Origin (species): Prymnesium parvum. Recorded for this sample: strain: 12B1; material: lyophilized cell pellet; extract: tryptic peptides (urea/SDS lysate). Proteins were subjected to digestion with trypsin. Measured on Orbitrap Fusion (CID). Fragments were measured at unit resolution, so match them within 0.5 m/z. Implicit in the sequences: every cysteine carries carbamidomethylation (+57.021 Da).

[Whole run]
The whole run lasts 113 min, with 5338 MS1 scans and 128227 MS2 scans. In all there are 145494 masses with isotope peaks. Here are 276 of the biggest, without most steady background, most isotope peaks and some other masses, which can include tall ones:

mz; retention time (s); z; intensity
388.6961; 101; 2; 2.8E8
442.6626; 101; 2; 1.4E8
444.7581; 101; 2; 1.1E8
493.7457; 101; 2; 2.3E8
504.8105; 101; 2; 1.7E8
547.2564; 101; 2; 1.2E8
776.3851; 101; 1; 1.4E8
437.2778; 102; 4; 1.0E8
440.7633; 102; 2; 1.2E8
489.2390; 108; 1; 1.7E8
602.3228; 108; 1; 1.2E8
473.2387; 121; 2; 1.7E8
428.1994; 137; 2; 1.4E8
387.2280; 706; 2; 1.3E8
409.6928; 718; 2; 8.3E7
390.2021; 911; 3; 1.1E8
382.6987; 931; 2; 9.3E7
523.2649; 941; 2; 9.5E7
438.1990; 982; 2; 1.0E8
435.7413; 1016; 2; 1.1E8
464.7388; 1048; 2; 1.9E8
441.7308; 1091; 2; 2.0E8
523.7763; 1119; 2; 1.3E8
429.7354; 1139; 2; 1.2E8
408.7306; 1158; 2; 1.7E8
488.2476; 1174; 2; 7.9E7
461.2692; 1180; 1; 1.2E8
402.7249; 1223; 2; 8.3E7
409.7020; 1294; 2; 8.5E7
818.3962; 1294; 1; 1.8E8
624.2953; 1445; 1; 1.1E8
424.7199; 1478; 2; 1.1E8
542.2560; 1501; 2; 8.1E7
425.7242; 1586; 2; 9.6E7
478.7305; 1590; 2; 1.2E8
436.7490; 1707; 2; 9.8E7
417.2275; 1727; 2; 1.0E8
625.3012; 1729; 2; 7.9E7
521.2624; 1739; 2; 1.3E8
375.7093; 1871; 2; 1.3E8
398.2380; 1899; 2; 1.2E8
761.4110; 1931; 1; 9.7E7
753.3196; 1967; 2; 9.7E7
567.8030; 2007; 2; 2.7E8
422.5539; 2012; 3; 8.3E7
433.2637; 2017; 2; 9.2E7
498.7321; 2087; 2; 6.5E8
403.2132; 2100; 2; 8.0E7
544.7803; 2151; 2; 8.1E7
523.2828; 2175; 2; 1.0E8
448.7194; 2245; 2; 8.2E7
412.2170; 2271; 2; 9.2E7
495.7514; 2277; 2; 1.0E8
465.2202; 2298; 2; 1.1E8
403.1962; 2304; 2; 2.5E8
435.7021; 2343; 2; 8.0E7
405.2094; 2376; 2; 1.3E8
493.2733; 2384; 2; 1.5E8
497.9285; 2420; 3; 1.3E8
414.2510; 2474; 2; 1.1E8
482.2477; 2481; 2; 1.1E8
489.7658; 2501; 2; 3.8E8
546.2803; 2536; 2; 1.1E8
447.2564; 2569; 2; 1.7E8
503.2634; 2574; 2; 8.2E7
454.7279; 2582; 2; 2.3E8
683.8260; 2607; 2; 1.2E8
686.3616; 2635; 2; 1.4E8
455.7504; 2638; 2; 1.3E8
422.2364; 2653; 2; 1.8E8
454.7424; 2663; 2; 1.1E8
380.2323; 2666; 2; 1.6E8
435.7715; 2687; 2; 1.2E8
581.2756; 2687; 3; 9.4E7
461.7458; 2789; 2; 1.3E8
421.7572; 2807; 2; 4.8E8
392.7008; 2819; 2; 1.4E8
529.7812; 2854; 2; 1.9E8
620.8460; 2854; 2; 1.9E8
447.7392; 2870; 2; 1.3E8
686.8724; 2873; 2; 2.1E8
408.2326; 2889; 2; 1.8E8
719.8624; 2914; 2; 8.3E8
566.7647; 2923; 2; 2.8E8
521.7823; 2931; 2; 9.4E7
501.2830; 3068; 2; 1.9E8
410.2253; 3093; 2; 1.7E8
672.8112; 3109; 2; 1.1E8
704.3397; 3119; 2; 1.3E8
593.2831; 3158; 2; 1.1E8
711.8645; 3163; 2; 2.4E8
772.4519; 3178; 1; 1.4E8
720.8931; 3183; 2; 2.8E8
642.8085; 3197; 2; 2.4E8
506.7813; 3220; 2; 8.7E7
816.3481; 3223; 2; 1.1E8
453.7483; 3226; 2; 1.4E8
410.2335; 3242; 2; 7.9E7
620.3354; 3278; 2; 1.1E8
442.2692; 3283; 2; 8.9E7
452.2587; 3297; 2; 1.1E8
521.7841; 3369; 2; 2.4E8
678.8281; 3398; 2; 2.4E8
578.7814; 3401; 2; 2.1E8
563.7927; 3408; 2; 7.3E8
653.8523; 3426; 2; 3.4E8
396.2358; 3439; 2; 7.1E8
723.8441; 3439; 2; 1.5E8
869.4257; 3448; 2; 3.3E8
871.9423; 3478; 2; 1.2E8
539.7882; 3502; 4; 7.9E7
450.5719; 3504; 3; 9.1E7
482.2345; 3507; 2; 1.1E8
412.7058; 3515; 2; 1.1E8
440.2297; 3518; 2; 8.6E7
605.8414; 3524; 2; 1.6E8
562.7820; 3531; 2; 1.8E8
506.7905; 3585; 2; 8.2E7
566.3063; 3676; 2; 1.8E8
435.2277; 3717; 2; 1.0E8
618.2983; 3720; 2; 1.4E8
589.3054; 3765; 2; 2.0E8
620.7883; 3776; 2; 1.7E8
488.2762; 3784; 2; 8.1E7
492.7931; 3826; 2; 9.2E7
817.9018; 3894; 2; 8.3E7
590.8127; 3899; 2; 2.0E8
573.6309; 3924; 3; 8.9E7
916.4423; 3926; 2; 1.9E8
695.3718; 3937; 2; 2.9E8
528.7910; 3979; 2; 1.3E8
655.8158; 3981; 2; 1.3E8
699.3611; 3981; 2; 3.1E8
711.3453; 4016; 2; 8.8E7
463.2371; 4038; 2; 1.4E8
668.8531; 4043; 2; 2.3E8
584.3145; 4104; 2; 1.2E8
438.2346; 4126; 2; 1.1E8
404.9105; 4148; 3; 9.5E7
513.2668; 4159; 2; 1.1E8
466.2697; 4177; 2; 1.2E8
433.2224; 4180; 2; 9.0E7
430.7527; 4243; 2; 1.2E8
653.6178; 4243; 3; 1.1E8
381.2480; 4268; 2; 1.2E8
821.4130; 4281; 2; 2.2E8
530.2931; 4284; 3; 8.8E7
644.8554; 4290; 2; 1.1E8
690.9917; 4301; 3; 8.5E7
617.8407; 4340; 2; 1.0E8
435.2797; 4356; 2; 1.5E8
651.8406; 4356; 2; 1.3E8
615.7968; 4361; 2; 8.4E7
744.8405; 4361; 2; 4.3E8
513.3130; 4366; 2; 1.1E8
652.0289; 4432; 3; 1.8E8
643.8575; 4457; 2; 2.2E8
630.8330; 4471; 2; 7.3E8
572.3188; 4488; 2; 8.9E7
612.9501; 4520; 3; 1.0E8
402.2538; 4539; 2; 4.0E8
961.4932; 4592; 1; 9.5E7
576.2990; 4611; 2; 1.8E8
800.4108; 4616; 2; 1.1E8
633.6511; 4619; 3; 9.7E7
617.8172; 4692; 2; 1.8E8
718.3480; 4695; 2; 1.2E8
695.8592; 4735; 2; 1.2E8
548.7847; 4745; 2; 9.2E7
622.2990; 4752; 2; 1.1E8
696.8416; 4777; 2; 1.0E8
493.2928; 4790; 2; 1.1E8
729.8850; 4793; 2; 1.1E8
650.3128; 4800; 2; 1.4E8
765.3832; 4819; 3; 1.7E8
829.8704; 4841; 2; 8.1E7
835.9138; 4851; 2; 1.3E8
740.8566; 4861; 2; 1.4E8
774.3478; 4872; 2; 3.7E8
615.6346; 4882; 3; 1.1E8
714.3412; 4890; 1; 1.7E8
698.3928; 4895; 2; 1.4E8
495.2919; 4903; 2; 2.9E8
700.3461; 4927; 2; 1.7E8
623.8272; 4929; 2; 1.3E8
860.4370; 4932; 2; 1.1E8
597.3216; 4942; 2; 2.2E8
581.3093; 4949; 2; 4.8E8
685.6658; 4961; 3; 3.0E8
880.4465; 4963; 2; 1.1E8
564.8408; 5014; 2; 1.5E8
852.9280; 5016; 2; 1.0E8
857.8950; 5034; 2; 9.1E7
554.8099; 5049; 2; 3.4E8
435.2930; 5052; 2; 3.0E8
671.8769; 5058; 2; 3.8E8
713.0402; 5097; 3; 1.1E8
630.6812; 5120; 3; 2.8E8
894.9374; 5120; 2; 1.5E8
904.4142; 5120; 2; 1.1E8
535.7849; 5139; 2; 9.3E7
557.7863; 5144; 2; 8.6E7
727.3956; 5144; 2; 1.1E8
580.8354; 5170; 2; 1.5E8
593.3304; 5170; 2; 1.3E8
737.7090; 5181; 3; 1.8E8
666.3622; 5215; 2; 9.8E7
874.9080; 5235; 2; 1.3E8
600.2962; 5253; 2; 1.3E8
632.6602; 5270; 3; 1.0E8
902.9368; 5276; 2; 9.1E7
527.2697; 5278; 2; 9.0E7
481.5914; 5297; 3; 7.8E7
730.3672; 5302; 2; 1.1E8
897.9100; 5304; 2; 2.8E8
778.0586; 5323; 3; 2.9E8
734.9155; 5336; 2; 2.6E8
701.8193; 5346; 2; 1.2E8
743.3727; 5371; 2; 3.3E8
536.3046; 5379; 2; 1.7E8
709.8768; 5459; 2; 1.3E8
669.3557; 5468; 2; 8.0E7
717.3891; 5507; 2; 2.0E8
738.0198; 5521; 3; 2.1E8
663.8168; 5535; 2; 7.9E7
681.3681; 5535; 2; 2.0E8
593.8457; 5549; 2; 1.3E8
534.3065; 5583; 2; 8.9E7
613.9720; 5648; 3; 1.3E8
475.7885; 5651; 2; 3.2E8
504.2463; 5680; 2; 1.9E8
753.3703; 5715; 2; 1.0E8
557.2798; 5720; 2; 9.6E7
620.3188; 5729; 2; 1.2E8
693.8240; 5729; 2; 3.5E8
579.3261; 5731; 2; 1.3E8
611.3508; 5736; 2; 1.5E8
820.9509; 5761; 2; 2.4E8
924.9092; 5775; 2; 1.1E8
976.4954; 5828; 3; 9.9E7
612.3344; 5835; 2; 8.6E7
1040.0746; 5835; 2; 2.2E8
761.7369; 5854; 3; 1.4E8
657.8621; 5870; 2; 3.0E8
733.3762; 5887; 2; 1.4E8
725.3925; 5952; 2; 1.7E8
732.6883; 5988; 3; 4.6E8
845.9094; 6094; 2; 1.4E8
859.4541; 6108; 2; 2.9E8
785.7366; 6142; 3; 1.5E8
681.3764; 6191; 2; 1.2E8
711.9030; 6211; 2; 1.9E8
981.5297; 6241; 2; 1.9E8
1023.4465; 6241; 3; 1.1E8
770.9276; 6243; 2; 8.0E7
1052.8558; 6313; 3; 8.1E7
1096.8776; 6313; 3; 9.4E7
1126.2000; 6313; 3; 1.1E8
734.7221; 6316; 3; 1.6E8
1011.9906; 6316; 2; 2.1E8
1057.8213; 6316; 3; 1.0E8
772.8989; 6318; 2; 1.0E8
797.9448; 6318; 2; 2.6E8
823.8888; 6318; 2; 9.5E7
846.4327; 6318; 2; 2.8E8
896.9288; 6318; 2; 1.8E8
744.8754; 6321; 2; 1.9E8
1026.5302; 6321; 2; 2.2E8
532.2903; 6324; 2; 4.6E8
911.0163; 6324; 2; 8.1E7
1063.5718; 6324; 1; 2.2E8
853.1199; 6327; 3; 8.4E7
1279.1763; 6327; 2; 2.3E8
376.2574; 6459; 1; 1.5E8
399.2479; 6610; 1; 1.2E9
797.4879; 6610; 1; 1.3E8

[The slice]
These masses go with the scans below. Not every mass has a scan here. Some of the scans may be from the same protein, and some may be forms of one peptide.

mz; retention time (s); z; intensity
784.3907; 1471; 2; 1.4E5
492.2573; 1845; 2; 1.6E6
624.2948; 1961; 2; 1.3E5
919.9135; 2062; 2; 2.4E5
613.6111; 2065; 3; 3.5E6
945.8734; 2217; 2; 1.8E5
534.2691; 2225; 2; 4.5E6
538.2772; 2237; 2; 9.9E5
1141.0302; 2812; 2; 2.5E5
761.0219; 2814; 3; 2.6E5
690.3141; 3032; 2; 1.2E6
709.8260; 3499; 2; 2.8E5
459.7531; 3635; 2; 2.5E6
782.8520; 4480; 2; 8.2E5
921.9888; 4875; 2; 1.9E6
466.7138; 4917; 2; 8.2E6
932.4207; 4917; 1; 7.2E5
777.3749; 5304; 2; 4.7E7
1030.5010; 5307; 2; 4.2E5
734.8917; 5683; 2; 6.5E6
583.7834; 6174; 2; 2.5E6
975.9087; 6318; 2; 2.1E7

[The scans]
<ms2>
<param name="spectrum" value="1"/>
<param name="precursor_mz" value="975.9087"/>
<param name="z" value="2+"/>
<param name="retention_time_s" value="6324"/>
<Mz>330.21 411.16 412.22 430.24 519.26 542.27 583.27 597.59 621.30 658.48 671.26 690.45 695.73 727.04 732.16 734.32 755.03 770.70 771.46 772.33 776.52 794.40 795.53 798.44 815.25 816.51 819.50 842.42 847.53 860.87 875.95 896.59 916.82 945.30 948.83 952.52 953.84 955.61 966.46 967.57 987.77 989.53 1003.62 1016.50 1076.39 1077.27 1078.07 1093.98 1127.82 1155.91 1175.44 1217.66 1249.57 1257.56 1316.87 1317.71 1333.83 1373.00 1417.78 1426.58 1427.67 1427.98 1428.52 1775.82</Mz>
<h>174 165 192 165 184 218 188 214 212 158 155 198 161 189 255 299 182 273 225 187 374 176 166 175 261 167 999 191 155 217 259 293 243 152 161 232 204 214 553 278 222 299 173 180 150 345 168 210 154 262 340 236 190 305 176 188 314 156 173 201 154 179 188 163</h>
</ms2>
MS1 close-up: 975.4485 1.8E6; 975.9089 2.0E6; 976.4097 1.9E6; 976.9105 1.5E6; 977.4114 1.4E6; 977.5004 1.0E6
Identified fragments: nothing assigned
Call: none found

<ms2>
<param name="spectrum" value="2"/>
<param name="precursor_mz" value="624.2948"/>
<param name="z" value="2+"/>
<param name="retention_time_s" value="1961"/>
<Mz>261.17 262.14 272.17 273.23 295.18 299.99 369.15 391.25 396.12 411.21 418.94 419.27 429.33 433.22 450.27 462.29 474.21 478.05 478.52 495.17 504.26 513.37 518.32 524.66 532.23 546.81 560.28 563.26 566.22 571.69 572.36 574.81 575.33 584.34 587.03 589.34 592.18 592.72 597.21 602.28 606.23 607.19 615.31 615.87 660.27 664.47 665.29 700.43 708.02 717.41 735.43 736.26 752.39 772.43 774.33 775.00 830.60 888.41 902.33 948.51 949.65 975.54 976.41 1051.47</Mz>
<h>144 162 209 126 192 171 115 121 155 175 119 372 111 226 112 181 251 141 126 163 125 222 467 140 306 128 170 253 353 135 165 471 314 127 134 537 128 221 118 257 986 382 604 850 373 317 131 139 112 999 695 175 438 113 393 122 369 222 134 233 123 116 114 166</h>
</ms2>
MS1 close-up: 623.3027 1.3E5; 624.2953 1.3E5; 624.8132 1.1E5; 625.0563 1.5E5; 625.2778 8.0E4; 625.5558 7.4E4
Identified fragments: nothing assigned
Call: unassigned

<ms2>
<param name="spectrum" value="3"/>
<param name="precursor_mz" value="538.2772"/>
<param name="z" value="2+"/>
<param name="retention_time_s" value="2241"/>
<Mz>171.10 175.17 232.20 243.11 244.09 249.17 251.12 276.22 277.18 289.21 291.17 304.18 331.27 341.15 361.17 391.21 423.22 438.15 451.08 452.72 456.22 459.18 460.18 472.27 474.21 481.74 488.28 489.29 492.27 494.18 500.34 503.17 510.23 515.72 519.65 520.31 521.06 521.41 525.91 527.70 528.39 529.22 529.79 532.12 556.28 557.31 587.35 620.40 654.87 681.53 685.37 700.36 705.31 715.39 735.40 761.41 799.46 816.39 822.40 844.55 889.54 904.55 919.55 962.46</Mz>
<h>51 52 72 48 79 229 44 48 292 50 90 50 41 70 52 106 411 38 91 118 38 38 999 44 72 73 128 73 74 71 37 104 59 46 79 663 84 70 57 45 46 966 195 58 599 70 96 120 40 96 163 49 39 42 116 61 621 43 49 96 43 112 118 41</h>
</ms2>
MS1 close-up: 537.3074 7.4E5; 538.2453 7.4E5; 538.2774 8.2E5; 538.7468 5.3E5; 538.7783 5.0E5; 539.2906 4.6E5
Identified fragments: 175.17 (y1 +R), 232.20 (y2 +G), 331.27 (y3 +V), 556.28 (y5 +PQ), 685.37 (y6 +E), 799.46 (y7 +N), 962.46 (y8 +Y), 481.74 (y8++), 277.18 (b2 +IY), 391.21 (b3 +N), 520.31 (b4 +E), 844.55 (b7 +PQV), 503.17 (b4-NH3), 249.17 (a2), 492.27 (a4), 529.22 (prec-H2O++), 557.31 (y5 13C)
Call: IYNEPQVGR
Probability: 0.99
Lower-ranked matches: n/a
Protein: phosphoethanolamine N-methyltransferase (AB1Y20_013887, A0AB34IHN0)

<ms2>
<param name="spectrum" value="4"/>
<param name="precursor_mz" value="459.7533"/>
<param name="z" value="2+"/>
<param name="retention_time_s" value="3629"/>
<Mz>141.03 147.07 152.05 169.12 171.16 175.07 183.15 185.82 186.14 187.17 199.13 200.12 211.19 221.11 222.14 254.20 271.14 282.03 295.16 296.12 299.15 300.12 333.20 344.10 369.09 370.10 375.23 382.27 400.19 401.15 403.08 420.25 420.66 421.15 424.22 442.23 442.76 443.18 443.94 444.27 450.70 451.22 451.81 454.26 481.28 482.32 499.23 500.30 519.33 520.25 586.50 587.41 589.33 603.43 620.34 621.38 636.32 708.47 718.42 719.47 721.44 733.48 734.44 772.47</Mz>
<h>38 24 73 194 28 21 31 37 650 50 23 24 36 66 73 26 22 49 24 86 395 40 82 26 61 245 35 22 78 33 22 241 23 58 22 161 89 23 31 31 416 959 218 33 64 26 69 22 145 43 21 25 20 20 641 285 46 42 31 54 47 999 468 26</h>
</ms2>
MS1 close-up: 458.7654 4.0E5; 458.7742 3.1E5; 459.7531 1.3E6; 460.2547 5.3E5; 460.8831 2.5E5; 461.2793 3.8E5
Identified fragments: 147.07 (y1 +K), 333.20 (y2 +W), 420.25 (y3 +S), 519.33 (y4 +V), 620.34 (y5 +T), 733.48 (y6 +L), 186.14 (b2 +GQ), 299.15 (b3 +L), 400.19 (b4 +T), 499.23 (b5 +V), 772.47 (b7 +SW), 169.12 (b2-NH3), 382.27 (b4-H2O), 481.28 (b5-H2O), 271.14 (a3), 451.22 (prec-H2O++), 500.30 (b5 13C), 520.25 (y4 13C), 621.38 (y5 13C), 734.44 (y6 13C)
Call: GQLTVSWK
Probability: 0.99
Lower-ranked matches: n/a
Protein: Uncharacterized protein (AB1Y20_006577, A0AB34IY60)

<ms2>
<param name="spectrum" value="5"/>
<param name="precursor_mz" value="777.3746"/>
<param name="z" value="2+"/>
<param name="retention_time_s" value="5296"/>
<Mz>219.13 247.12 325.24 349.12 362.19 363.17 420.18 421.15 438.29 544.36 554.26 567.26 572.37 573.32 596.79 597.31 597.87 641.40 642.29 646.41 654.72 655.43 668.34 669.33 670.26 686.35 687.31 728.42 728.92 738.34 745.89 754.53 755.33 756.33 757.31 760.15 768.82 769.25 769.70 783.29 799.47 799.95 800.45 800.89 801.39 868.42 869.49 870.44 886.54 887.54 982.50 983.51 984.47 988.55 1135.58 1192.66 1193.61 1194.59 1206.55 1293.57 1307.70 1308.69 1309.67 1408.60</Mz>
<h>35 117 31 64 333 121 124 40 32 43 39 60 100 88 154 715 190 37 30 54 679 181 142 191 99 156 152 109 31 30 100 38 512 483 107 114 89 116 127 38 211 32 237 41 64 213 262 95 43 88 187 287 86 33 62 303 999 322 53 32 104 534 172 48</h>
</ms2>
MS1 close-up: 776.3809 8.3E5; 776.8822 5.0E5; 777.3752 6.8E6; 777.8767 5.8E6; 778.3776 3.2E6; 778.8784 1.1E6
Identified fragments: 349.12 (y3 +SDK), 420.18 (y4 +A), 567.26 (y5 +M[Oxidation]), 755.33 (y7 +ST), 868.42 (y8 +L), 982.50 (y9 +N), 1192.66 (y11 +PL), 596.79 (y11++), 1307.70 (y12 +D), 654.72 (y12++), 247.12 (b2 +VF), 362.19 (b3 +D), 572.37 (b5 +PL), 686.35 (b6 +N), 799.47 (b7 +L), 886.54 (b8 +S), 738.34 (y7-NH3), 554.26 (b5-H2O), 669.33 (b6-NH3), 869.49 (b8-NH3), 219.13 (a2), 544.36 (a5), 668.34 (y6 or b6-H2O), 421.15 (y4 13C), 670.26 (b6-NH3 13C), 870.44 (b8-NH3 13C)
Call: VFDPLNLSTM[Oxidation]ASDK
Probability: 0.99
Lower-ranked matches: n/a
Protein: Uncharacterized protein (AB1Y20_005366, A0AB34J3Y5)

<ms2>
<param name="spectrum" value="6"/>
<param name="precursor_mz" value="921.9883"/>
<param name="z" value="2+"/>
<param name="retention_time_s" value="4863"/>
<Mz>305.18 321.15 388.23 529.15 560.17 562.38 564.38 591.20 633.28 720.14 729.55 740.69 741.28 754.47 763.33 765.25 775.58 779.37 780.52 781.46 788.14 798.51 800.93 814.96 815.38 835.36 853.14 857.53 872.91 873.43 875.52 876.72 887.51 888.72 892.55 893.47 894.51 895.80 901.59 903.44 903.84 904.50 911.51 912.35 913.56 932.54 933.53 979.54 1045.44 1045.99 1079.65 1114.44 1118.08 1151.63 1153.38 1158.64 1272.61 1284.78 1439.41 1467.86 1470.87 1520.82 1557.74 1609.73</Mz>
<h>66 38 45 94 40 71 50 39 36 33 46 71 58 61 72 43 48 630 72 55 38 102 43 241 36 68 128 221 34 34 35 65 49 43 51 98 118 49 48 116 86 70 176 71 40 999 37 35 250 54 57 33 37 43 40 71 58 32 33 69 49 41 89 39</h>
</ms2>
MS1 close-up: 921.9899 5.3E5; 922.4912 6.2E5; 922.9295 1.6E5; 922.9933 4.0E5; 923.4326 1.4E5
Identified fragments: 305.18 (y3 +ASK), 562.38 (y6 +SAV), 633.28 (y7 +A), 835.36 (y9 +SD), 932.54 (y10 +P), 1045.44 (y11 +L), 1158.64 (y12 +L), 1272.61 (y13 +N), 1557.74 (y16 +PST), 779.37 (y16++), 814.96 (y17++ +A), 798.51 (b8), 911.51 (b9 +L), 1609.73 (b17), 893.47 (b9-H2O), 894.51 (b9-NH3), 1520.82 (b16-H2O), 912.35 (b9 13C), 933.53 (y10 13C)
Call: TLAPSTNLLPSDASAVASK
Probability: 0.99
Lower-ranked matches: n/a
Protein: Uncharacterized protein (AB1Y20_005366, A0AB34J3Y5)

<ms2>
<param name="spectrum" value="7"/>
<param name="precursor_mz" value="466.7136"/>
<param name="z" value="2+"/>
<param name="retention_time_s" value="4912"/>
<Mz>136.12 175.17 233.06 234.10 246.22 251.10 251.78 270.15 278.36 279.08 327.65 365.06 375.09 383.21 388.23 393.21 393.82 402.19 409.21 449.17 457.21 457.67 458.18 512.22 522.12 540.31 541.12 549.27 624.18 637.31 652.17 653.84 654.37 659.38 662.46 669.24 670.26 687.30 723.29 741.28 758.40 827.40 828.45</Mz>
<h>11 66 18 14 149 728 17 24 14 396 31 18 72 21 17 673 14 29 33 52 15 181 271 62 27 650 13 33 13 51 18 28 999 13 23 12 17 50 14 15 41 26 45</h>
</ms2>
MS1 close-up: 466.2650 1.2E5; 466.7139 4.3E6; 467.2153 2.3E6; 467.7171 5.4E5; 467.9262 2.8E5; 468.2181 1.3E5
Identified fragments: 175.17 (y1 +R), 246.22 (y2 +A), 540.31 (y4 +FF), 654.37 (y5 +N), 327.65 (y5++), 409.21 (y6++ +Y), 279.08 (b2 +DY), 687.30 (b5 +NFF), 758.40 (b6 +A), 637.31 (y5-NH3), 375.09 (b3-H2O), 522.12 (b4-H2O), 251.10 (a2), 512.22 (a4), 393.21 (y3 or b3), 457.67 (prec-H2O++), 136.12 (imm Y), 541.12 (y4 13C)
Call: DYNFFAR
Probability: 0.99
Lower-ranked matches: n/a
Protein: Uncharacterized protein (AB1Y20_006577, A0AB34IY60)

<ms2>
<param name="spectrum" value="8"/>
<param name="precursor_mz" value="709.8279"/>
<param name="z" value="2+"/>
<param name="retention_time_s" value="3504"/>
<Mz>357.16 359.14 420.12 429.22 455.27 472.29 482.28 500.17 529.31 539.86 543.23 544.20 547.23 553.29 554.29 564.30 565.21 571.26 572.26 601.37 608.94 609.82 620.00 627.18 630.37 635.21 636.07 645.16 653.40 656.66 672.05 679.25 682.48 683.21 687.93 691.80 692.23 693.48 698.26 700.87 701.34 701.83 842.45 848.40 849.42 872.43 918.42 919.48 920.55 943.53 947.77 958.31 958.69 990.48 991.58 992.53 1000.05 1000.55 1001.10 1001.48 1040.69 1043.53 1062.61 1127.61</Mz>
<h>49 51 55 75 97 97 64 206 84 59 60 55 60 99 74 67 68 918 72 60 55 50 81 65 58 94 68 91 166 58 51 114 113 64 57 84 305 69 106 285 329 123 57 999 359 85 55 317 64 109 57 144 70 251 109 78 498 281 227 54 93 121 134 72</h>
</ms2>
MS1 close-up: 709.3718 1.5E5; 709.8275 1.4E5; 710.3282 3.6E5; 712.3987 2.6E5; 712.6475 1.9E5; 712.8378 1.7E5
Identified fragments: 547.23 (y5), 848.40 (y8 +PGF), 919.48 (y9 +A), 990.48 (y10 +A), 429.22 (b4), 500.17 (b5 +A), 571.26 (b6 +A), 872.43 (b9 +PGF), 943.53 (b10 +A), 529.31 (y5-H2O), 482.28 (b5-H2O), 553.29 (b6-H2O), 472.29 (a5), 543.23 (a6), 700.87 (prec-H2O++), 572.26 (b6 13C), 849.42 (y8 13C), 920.55 (y9 13C), 991.58 (y10 13C)
Call: AEEVAAPGFADDAR
Probability: 0.90
Lower-ranked matches: n/a
Protein: TauD/TfdA-like domain-containing protein (AB1Y20_005858, A0AB34J006)

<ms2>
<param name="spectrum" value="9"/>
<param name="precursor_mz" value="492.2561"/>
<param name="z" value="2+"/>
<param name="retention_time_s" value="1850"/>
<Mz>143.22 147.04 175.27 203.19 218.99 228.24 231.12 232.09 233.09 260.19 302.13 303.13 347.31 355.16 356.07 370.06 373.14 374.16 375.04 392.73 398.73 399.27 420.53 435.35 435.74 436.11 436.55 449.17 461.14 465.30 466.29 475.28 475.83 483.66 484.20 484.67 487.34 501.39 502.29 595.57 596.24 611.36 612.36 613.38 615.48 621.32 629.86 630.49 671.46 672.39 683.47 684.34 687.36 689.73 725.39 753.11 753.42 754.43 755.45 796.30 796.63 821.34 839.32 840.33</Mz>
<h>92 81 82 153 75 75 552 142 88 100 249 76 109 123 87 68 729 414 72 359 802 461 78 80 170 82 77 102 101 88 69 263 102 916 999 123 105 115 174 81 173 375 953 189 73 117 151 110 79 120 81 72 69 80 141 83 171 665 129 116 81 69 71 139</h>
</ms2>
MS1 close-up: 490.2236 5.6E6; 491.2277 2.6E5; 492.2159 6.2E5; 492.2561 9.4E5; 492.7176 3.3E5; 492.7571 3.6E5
Identified fragments: nothing assigned
Call: unassigned

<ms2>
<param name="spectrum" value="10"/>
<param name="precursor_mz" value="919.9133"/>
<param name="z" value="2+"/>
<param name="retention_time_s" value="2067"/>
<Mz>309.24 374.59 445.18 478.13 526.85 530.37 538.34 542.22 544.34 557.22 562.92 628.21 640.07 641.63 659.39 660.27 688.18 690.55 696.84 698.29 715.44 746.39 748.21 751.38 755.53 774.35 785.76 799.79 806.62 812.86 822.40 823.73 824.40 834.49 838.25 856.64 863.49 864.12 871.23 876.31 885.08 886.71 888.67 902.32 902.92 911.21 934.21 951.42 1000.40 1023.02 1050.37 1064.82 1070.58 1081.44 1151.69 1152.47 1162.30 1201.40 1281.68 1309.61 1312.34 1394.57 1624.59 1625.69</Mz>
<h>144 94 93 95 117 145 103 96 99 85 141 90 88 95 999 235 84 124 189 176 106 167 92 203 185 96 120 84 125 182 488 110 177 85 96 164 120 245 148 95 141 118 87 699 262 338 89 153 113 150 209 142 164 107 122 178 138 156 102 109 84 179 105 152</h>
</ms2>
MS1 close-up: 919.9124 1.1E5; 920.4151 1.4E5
Identified fragments: 659.39 (y6), 822.40 (y7 +Y), 951.42 (y8 +E), 1151.69 (y10 +AE), 1394.57 (y12 +NE), 755.53 (y13++ +D), 1624.59 (y14 +D), 812.86 (y14++), 863.49 (y15++ +T), 445.18 (b4), 688.18 (b6 +NE), 544.34 (y5-H2O), 542.22 (b5-NH3), 871.23 (b8-NH3), 1000.40 (b9-NH3), 1162.30 (b10-H2O), 911.21 (prec-H2O++)
Call: ITDDNEAEEYPDATKK
Probability: 0.99
Lower-ranked matches: n/a
Protein: Uncharacterized protein (AB1Y20_006577, A0AB34IY60)

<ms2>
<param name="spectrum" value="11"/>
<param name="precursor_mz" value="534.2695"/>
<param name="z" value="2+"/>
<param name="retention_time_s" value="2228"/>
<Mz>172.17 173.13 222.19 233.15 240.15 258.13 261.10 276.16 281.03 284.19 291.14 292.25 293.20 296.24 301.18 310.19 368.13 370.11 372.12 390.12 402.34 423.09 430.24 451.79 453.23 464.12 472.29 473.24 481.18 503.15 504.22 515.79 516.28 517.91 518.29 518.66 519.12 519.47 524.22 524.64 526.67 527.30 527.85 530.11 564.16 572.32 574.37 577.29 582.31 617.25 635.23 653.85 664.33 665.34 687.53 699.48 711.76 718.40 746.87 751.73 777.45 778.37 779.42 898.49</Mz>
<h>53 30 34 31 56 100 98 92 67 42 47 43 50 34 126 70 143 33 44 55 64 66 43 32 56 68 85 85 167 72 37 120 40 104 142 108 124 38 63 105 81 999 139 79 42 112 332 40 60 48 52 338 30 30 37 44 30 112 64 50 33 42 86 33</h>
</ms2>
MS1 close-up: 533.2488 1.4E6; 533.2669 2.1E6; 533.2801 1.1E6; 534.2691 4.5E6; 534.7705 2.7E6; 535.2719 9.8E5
Identified fragments: 402.34 (y4), 258.13 (y5++ +L), 572.32 (y6 +G), 310.19 (b3 +GDH), 779.42 (b7)
Call: GDHWGLLGGR
Probability: 0.75
Lower-ranked matches: n/a
Protein: Kinesin-like protein (AB1Y20_011226, A0AB34IMB5), if the peptide is right

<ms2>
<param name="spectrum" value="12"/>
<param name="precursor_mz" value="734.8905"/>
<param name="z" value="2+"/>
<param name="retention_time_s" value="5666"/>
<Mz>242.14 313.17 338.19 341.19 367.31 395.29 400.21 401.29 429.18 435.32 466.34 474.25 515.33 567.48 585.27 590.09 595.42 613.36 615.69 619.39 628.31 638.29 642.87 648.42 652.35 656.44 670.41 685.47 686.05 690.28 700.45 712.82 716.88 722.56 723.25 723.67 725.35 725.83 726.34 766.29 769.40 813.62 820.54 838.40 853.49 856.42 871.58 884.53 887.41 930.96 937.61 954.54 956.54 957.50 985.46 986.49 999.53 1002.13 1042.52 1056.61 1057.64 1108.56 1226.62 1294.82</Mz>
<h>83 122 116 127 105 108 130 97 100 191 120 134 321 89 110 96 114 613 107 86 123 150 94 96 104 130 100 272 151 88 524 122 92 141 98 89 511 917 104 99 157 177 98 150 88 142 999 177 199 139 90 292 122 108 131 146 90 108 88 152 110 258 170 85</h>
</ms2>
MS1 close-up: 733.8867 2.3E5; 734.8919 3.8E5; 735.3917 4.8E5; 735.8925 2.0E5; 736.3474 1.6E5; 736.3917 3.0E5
Identified fragments: 613.36 (y5), 700.45 (y6 +S), 813.62 (y7 +L), 884.53 (y8 +A), 670.41 (y13++), 341.19 (b4), 585.27 (b6 +PF), 656.44 (b7 +A), 769.40 (b8 +L), 856.42 (b9 +S), 1294.82 (b13), 595.42 (y5-H2O), 638.29 (b7-H2O), 838.40 (b9-H2O), 313.17 (a4), 628.31 (a7), 725.83 (prec-H2O++)
Call: EGGPPFALSPELVR
Probability: 0.95
Lower-ranked matches: n/a
Protein: Thiopurine S-methyltransferase (AB1Y20_002219, A0AB34J8I2)

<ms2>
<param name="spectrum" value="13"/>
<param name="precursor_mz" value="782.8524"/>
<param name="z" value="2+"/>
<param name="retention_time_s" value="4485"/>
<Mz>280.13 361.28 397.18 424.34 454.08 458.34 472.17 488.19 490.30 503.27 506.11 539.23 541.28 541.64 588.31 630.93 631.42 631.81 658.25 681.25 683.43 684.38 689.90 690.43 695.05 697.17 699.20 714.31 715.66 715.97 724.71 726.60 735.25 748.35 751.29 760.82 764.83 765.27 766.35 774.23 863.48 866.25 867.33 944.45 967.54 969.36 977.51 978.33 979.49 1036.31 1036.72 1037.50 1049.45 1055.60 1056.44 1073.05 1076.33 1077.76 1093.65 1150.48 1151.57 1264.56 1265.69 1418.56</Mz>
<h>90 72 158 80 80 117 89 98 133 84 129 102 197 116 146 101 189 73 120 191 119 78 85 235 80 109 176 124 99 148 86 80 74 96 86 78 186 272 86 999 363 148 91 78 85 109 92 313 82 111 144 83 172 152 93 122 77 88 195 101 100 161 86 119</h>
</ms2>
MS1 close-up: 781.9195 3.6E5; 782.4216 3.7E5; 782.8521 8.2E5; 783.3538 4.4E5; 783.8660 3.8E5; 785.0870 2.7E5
Identified fragments: nothing assigned
Call: no confident match

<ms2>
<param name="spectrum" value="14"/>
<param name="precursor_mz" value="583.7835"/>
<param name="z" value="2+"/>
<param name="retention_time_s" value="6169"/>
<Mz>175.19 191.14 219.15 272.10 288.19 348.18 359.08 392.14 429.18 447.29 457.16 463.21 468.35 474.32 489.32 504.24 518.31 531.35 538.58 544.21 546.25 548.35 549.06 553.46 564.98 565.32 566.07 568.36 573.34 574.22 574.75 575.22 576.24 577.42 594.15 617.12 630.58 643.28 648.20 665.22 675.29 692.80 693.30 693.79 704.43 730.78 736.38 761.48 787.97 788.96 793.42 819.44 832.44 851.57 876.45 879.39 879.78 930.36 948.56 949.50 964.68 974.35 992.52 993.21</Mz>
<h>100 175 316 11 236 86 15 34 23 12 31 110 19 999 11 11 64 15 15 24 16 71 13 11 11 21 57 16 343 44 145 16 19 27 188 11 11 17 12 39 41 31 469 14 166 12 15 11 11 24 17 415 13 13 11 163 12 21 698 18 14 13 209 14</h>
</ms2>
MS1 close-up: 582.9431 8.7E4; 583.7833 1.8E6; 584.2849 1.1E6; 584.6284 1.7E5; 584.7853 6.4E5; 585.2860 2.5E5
Identified fragments: 175.19 (y1 +R), 288.19 (y2 +L), 474.32 (y3 +W), 573.34 (y4 +V), 704.43 (y5 +M), 819.44 (y6 +D), 948.56 (y7 +E), 548.35 (y8++ +F), 219.15 (b2 +AF), 348.18 (b3 +E), 463.21 (b4 +D), 594.15 (b5 +M), 693.30 (b6 +V), 879.39 (b7 +W), 992.52 (b8 +L), 930.36 (y7-H2O), 675.29 (b6-H2O), 191.14 (a2), 665.22 (a6), 574.75 (prec-H2O++), 574.22 (y4 13C), 949.50 (y7 13C)
Call: AFEDMVWLR
Probability: 0.99
Lower-ranked matches: n/a
Protein: Uncharacterized protein (AB1Y20_006577, A0AB34IY60)

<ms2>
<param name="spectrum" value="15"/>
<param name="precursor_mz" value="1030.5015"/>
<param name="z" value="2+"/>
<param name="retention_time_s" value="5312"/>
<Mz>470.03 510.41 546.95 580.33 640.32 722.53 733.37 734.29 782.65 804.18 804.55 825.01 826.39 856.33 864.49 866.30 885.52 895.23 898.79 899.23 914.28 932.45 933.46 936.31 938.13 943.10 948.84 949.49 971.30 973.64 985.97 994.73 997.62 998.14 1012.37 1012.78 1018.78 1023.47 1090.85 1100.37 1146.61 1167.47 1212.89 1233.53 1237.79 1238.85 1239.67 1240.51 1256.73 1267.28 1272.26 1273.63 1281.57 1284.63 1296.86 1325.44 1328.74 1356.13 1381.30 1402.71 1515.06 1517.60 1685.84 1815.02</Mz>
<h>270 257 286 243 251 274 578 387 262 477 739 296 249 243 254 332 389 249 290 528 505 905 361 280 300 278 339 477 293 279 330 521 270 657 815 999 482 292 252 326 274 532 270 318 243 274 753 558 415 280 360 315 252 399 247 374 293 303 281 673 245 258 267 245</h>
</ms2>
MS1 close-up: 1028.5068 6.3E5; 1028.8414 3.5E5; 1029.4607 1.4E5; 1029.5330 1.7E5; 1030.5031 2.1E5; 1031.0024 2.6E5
Identified fragments: 733.37 (y7), 804.55 (y8 +A), 932.45 (y10 +GA), 1146.61 (y12 +LT), 1402.71 (y14 +QQ), 914.28 (b8), 1256.73 (b12), 1815.02 (b18), 640.32 (b6-H2O), 933.46 (y10 13C)
Call: LNAMEVQQLTGAASVDDAAR
Probability: 0.90
Lower-ranked matches: n/a
Protein: Carbohydrate kinase PfkB domain-containing protein (AB1Y20_014760, A0AB34IE74)

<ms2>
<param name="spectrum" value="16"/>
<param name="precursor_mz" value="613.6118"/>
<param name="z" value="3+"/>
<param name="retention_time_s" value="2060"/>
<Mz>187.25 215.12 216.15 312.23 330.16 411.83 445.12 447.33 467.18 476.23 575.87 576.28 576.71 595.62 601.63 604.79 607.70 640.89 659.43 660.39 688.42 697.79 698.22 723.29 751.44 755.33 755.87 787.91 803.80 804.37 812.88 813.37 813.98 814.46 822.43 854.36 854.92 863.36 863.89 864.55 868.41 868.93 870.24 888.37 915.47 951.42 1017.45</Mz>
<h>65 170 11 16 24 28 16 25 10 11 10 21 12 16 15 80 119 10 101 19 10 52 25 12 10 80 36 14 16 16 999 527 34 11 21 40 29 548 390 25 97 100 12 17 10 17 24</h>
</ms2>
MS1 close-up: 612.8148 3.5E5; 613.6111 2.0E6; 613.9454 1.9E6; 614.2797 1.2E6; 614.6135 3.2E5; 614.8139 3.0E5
Same neutral mass as scan 10, in a different charge state and at about the same time. Shared peaks include scan 10's y6, y7, y13++, y14++ and y15++.
Identified fragments: 447.33 (y4), 659.43 (y6 +PD), 822.43 (y7 +Y), 411.83 (y7++), 697.79 (y12++), 755.33 (y13++ +D), 812.88 (y14++ +D), 863.36 (y15++ +T), 215.12 (b2 +IT), 330.16 (b3 +D), 888.37 (b8), 1017.45 (b9 +E), 854.36 (y15-H2O++), 187.25 (a2), 607.70 (prec-H2O+++), 660.39 (y6 13C)
Call: ITDDNEAEEYPDATKK
Probability: 0.99
Lower-ranked matches: n/a
Protein: Uncharacterized protein (AB1Y20_006577, A0AB34IY60)

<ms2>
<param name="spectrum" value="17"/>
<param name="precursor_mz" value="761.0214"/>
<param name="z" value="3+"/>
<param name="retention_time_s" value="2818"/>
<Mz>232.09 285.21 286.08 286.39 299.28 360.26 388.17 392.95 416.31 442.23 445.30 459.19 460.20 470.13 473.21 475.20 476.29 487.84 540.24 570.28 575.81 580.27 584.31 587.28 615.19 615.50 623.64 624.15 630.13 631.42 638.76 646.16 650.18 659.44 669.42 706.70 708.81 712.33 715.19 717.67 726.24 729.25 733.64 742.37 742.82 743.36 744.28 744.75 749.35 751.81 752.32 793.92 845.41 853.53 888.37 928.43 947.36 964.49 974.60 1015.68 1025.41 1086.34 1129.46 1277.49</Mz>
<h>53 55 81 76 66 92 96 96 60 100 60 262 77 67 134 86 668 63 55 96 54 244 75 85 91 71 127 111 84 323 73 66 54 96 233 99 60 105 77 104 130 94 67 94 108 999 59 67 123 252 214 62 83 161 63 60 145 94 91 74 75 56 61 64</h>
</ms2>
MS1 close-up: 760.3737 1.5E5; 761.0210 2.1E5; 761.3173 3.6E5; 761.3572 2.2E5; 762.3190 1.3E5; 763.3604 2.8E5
Identified fragments: 232.09 (y2 +GR), 360.26 (y3 +Q), 473.21 (y4 +L), 631.42 (y6 +GT), 580.27 (y11++), 623.64 (y12++ +S), 659.44 (y13++ +A), 853.53 (y17++), 947.36 (y19++ +ST), 388.17 (b5), 475.20 (b6 +S), 964.49 (b11), 1025.41 (b22++), 742.37 (y7-NH3), 793.92 (y16-H2O++)
Call: GASTASTTSSLASGNDNQGTLQGR
Probability: 0.90
Lower-ranked matches: n/a
Protein: PH domain-containing protein (AB1Y20_007103, A0AB34J2G5)

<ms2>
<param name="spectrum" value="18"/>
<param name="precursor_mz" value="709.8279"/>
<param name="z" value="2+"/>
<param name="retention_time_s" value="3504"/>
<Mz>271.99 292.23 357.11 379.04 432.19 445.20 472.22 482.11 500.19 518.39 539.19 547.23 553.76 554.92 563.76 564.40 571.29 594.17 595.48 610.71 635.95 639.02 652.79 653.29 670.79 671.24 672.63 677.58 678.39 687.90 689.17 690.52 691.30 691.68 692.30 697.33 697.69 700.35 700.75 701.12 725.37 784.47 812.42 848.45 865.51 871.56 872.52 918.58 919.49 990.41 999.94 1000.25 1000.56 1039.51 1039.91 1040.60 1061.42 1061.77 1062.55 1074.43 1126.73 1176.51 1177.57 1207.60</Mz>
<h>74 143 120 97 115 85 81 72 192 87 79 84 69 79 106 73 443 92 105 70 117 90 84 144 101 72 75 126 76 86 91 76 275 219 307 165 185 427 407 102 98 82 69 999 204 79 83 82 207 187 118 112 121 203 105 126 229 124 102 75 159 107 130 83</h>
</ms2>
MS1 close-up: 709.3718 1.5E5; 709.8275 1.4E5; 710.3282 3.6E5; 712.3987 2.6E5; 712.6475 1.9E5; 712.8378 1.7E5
Same precursor as scan 8 and at about the same time. Recurring here: that scan's b5, b6, b9, y5, y8, y9 and y10.
Identified fragments: 547.23 (y5), 848.45 (y8 +PGF), 919.49 (y9 +A), 990.41 (y10 +A), 500.19 (b5), 571.29 (b6 +A), 725.37 (b8 +PG), 872.52 (b9 +F), 482.11 (b5-H2O), 472.22 (a5), 697.33 (a8), 700.35 (prec-H2O++)
Call: AEEVAAPGFADDAR
Probability: 0.90
Lower-ranked matches: n/a
Protein: TauD/TfdA-like domain-containing protein (AB1Y20_005858, A0AB34J006)

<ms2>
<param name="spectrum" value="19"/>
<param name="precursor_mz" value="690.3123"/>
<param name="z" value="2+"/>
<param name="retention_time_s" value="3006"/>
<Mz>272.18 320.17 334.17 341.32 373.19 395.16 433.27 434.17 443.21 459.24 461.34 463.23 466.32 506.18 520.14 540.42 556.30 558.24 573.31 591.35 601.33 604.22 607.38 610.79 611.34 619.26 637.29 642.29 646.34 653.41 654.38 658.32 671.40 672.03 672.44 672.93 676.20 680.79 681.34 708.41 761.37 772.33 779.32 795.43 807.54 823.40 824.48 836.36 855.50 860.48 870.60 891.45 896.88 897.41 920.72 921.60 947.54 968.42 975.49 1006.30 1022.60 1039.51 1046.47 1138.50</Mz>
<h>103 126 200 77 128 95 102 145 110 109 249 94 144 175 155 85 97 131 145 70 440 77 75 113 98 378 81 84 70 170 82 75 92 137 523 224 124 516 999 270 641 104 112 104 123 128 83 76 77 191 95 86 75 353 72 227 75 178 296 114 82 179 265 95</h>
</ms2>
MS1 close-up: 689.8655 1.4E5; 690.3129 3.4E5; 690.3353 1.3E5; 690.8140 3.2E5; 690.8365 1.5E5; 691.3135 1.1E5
Identified fragments: 433.27 (y3 +EER), 601.33 (y5 +PA), 761.37 (y6 +C), 860.48 (y7 +V), 975.49 (y8 +D), 1046.47 (y9 +A), 573.31 (y10++ +V), 334.17 (b3 +AYV), 520.14 (b5 +AD), 619.26 (b6 +V), 779.32 (b7 +C), 947.54 (b9 +PA), 591.35 (a6), 681.34 (prec-H2O++)
Call: AYVADVCPAEER
Probability: 0.99
Lower-ranked matches: n/a
Protein: Major facilitator superfamily (MFS) profile domain-containing protein (AB1Y20_011480, A0AB34IHA2)

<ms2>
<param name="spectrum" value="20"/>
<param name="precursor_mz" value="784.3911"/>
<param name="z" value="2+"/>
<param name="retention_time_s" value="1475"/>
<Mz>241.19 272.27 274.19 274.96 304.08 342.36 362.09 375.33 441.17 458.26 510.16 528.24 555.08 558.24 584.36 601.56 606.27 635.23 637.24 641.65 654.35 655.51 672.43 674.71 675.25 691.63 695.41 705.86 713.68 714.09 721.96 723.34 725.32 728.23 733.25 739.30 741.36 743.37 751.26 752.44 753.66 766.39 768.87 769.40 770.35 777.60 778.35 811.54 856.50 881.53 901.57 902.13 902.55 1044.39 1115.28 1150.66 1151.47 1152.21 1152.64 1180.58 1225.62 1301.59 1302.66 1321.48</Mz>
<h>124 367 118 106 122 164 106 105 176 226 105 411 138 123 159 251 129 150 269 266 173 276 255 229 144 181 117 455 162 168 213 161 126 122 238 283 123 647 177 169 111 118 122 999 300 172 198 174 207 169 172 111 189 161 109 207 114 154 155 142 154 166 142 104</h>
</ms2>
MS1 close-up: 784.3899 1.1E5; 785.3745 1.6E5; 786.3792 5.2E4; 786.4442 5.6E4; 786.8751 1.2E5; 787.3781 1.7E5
Identified fragments: nothing assigned
Call: no reliable match

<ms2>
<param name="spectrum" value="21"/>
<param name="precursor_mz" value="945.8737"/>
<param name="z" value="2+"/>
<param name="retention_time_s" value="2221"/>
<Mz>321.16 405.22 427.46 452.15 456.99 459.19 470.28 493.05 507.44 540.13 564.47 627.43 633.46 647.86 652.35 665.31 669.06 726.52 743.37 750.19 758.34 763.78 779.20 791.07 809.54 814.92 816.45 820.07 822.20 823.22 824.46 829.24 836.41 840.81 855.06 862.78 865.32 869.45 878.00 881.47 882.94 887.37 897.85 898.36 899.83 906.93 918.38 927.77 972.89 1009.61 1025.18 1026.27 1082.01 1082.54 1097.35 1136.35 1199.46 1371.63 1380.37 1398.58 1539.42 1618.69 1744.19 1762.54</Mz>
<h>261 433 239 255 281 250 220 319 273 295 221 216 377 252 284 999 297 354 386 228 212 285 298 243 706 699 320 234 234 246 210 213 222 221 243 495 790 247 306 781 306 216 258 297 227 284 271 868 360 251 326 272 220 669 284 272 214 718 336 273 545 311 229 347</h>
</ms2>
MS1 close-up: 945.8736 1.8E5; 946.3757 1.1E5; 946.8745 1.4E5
Identified fragments: 321.16 (y3 +SSK), 493.05 (y5 +GD), 564.47 (y6 +A), 665.31 (y7 +T), 865.32 (y9 +AE), 1025.18 (y10 +C), 1082.54 (y11 +G), 1371.63 (y13 +CE), 779.20 (y15++ +AD), 814.92 (y16++ +A), 405.22 (b4), 809.54 (b7 +DCE), 1097.35 (b10 +GCA), 1398.58 (b13 +ETA), 887.37 (y17-H2O++), 652.35 (a6)
Call: VYAADCEGCAETAGDSSK
Probability: 0.99
Lower-ranked matches: n/a
Protein: Pirin (AB1Y20_015391, A0AB34K2E7)

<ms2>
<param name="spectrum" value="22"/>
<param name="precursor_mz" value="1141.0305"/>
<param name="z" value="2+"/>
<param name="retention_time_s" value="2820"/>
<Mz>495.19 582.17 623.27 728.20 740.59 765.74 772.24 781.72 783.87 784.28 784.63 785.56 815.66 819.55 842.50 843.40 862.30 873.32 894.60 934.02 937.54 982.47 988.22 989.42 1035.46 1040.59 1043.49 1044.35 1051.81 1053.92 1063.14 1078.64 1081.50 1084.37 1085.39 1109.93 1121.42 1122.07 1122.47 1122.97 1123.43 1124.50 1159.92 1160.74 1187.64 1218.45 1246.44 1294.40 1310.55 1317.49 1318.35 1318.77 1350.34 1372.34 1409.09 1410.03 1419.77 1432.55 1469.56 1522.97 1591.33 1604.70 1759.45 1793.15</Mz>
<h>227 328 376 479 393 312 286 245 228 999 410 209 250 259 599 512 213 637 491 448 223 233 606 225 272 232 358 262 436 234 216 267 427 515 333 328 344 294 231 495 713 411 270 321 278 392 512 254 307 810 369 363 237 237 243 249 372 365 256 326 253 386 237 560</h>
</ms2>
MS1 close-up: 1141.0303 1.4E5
Identified fragments: 873.32 (y8), 1246.44 (y12), 1317.49 (y13 +A), 1604.70 (y16 +SSL), 1035.46 (b12), 1318.35 (y13 13C)
Call: GASTASTTSSLASGNDNQGTLQGR
Probability: 0.90
Lower-ranked matches: n/a
Protein: PH domain-containing protein (AB1Y20_007103, A0AB34J2G5)

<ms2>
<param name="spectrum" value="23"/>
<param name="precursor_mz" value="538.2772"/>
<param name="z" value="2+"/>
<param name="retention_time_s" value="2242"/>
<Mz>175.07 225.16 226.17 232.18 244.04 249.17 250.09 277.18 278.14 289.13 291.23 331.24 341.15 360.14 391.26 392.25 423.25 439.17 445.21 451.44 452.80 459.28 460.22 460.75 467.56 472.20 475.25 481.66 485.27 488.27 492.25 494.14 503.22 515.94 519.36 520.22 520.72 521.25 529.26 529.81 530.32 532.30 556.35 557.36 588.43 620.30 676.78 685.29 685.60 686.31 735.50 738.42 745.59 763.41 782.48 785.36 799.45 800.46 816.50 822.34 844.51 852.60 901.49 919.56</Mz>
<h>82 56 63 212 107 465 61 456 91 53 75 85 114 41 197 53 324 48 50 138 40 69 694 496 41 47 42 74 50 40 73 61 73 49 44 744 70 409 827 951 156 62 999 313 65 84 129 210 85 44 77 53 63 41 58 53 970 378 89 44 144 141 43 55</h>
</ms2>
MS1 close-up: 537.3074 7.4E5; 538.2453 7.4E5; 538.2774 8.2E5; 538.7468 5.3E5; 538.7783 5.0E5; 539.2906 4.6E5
The same precursor as scan 3 and at about the same time. The peaks in common include that scan's b4, b7, y1, y2, y3, y5, y6 and y7.
Identified fragments: 175.07 (y1 +R), 232.18 (y2 +G), 331.24 (y3 +V), 459.28 (y4 +Q), 556.35 (y5 +P), 685.29 (y6 +E), 799.45 (y7 +N), 277.18 (b2 +IY), 391.26 (b3 +N), 520.22 (b4 +E), 844.51 (b7 +PQV), 901.49 (b8 +G), 782.48 (y7-NH3), 503.22 (b4-NH3), 249.17 (a2), 492.25 (a4), 816.50 (a7), 529.26 (prec-H2O++), 392.25 (b3 13C), 557.36 (y5 13C), 800.46 (y7 13C)
Call: IYNEPQVGR
Probability: 0.99
Lower-ranked matches: n/a
Protein: phosphoethanolamine N-methyltransferase (AB1Y20_013887, A0AB34IHN0)

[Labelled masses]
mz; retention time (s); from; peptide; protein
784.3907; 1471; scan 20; unknown; -
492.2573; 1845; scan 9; unknown; -
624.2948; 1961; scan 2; unknown; -
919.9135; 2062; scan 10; ITDDNEAEEYPDATKK; Uncharacterized protein (A0AB34IY60)
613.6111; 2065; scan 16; ITDDNEAEEYPDATKK; Uncharacterized protein (A0AB34IY60)
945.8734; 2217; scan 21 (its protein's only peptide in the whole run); VYAADCEGCAETAGDSSK; Pirin (A0AB34K2E7) (rests on one peptide)
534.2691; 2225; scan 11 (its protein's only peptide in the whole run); GDHWGLLGGR (uncertain); Kinesin-like protein (A0AB34IMB5), if the peptide is right (rests on one peptide)
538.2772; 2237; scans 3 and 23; IYNEPQVGR; phosphoethanolamine N-methyltransferase (A0AB34IHN0)
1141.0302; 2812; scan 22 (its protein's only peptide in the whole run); GASTASTTSSLASGNDNQGTLQGR; PH domain-containing protein (A0AB34J2G5) (rests on one peptide)
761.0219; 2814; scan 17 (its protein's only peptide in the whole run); GASTASTTSSLASGNDNQGTLQGR; PH domain-containing protein (A0AB34J2G5) (rests on one peptide)
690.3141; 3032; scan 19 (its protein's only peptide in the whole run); AYVADVCPAEER; Major facilitator superfamily (MFS) profile domain-containing protein (A0AB34IHA2) (rests on one peptide)
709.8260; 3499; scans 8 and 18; AEEVAAPGFADDAR; TauD/TfdA-like domain-containing protein (A0AB34J006)
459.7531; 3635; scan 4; GQLTVSWK; Uncharacterized protein (A0AB34IY60)
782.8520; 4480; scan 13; unknown; -
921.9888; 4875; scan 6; TLAPSTNLLPSDASAVASK; Uncharacterized protein (A0AB34J3Y5)
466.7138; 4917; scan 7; DYNFFAR; Uncharacterized protein (A0AB34IY60)
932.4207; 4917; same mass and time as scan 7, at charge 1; DYNFFAR; Uncharacterized protein (A0AB34IY60)
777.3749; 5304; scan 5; VFDPLNLSTM[Oxidation]ASDK; Uncharacterized protein (A0AB34J3Y5)
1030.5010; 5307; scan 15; LNAMEVQQLTGAASVDDAAR; Carbohydrate kinase PfkB domain-containing protein (A0AB34IE74)
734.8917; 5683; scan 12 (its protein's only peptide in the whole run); EGGPPFALSPELVR; Thiopurine S-methyltransferase (A0AB34J8I2) (rests on one peptide)
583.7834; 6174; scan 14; AFEDMVWLR; Uncharacterized protein (A0AB34IY60)
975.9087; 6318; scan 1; unknown; -

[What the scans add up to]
- Scans 4, 7, 10, 14 and 16: 4 peptides of Uncharacterized protein (AB1Y20_006577, A0AB34IY60). These scans cover residues 47-53, 99-107, 570-577 and 663-678 of its 695 residues.
- Scans 5 and 6: 2 peptides of Uncharacterized protein (AB1Y20_005366, A0AB34J3Y5). These scans cover residues 44-57 and 156-174 of its 205 residues.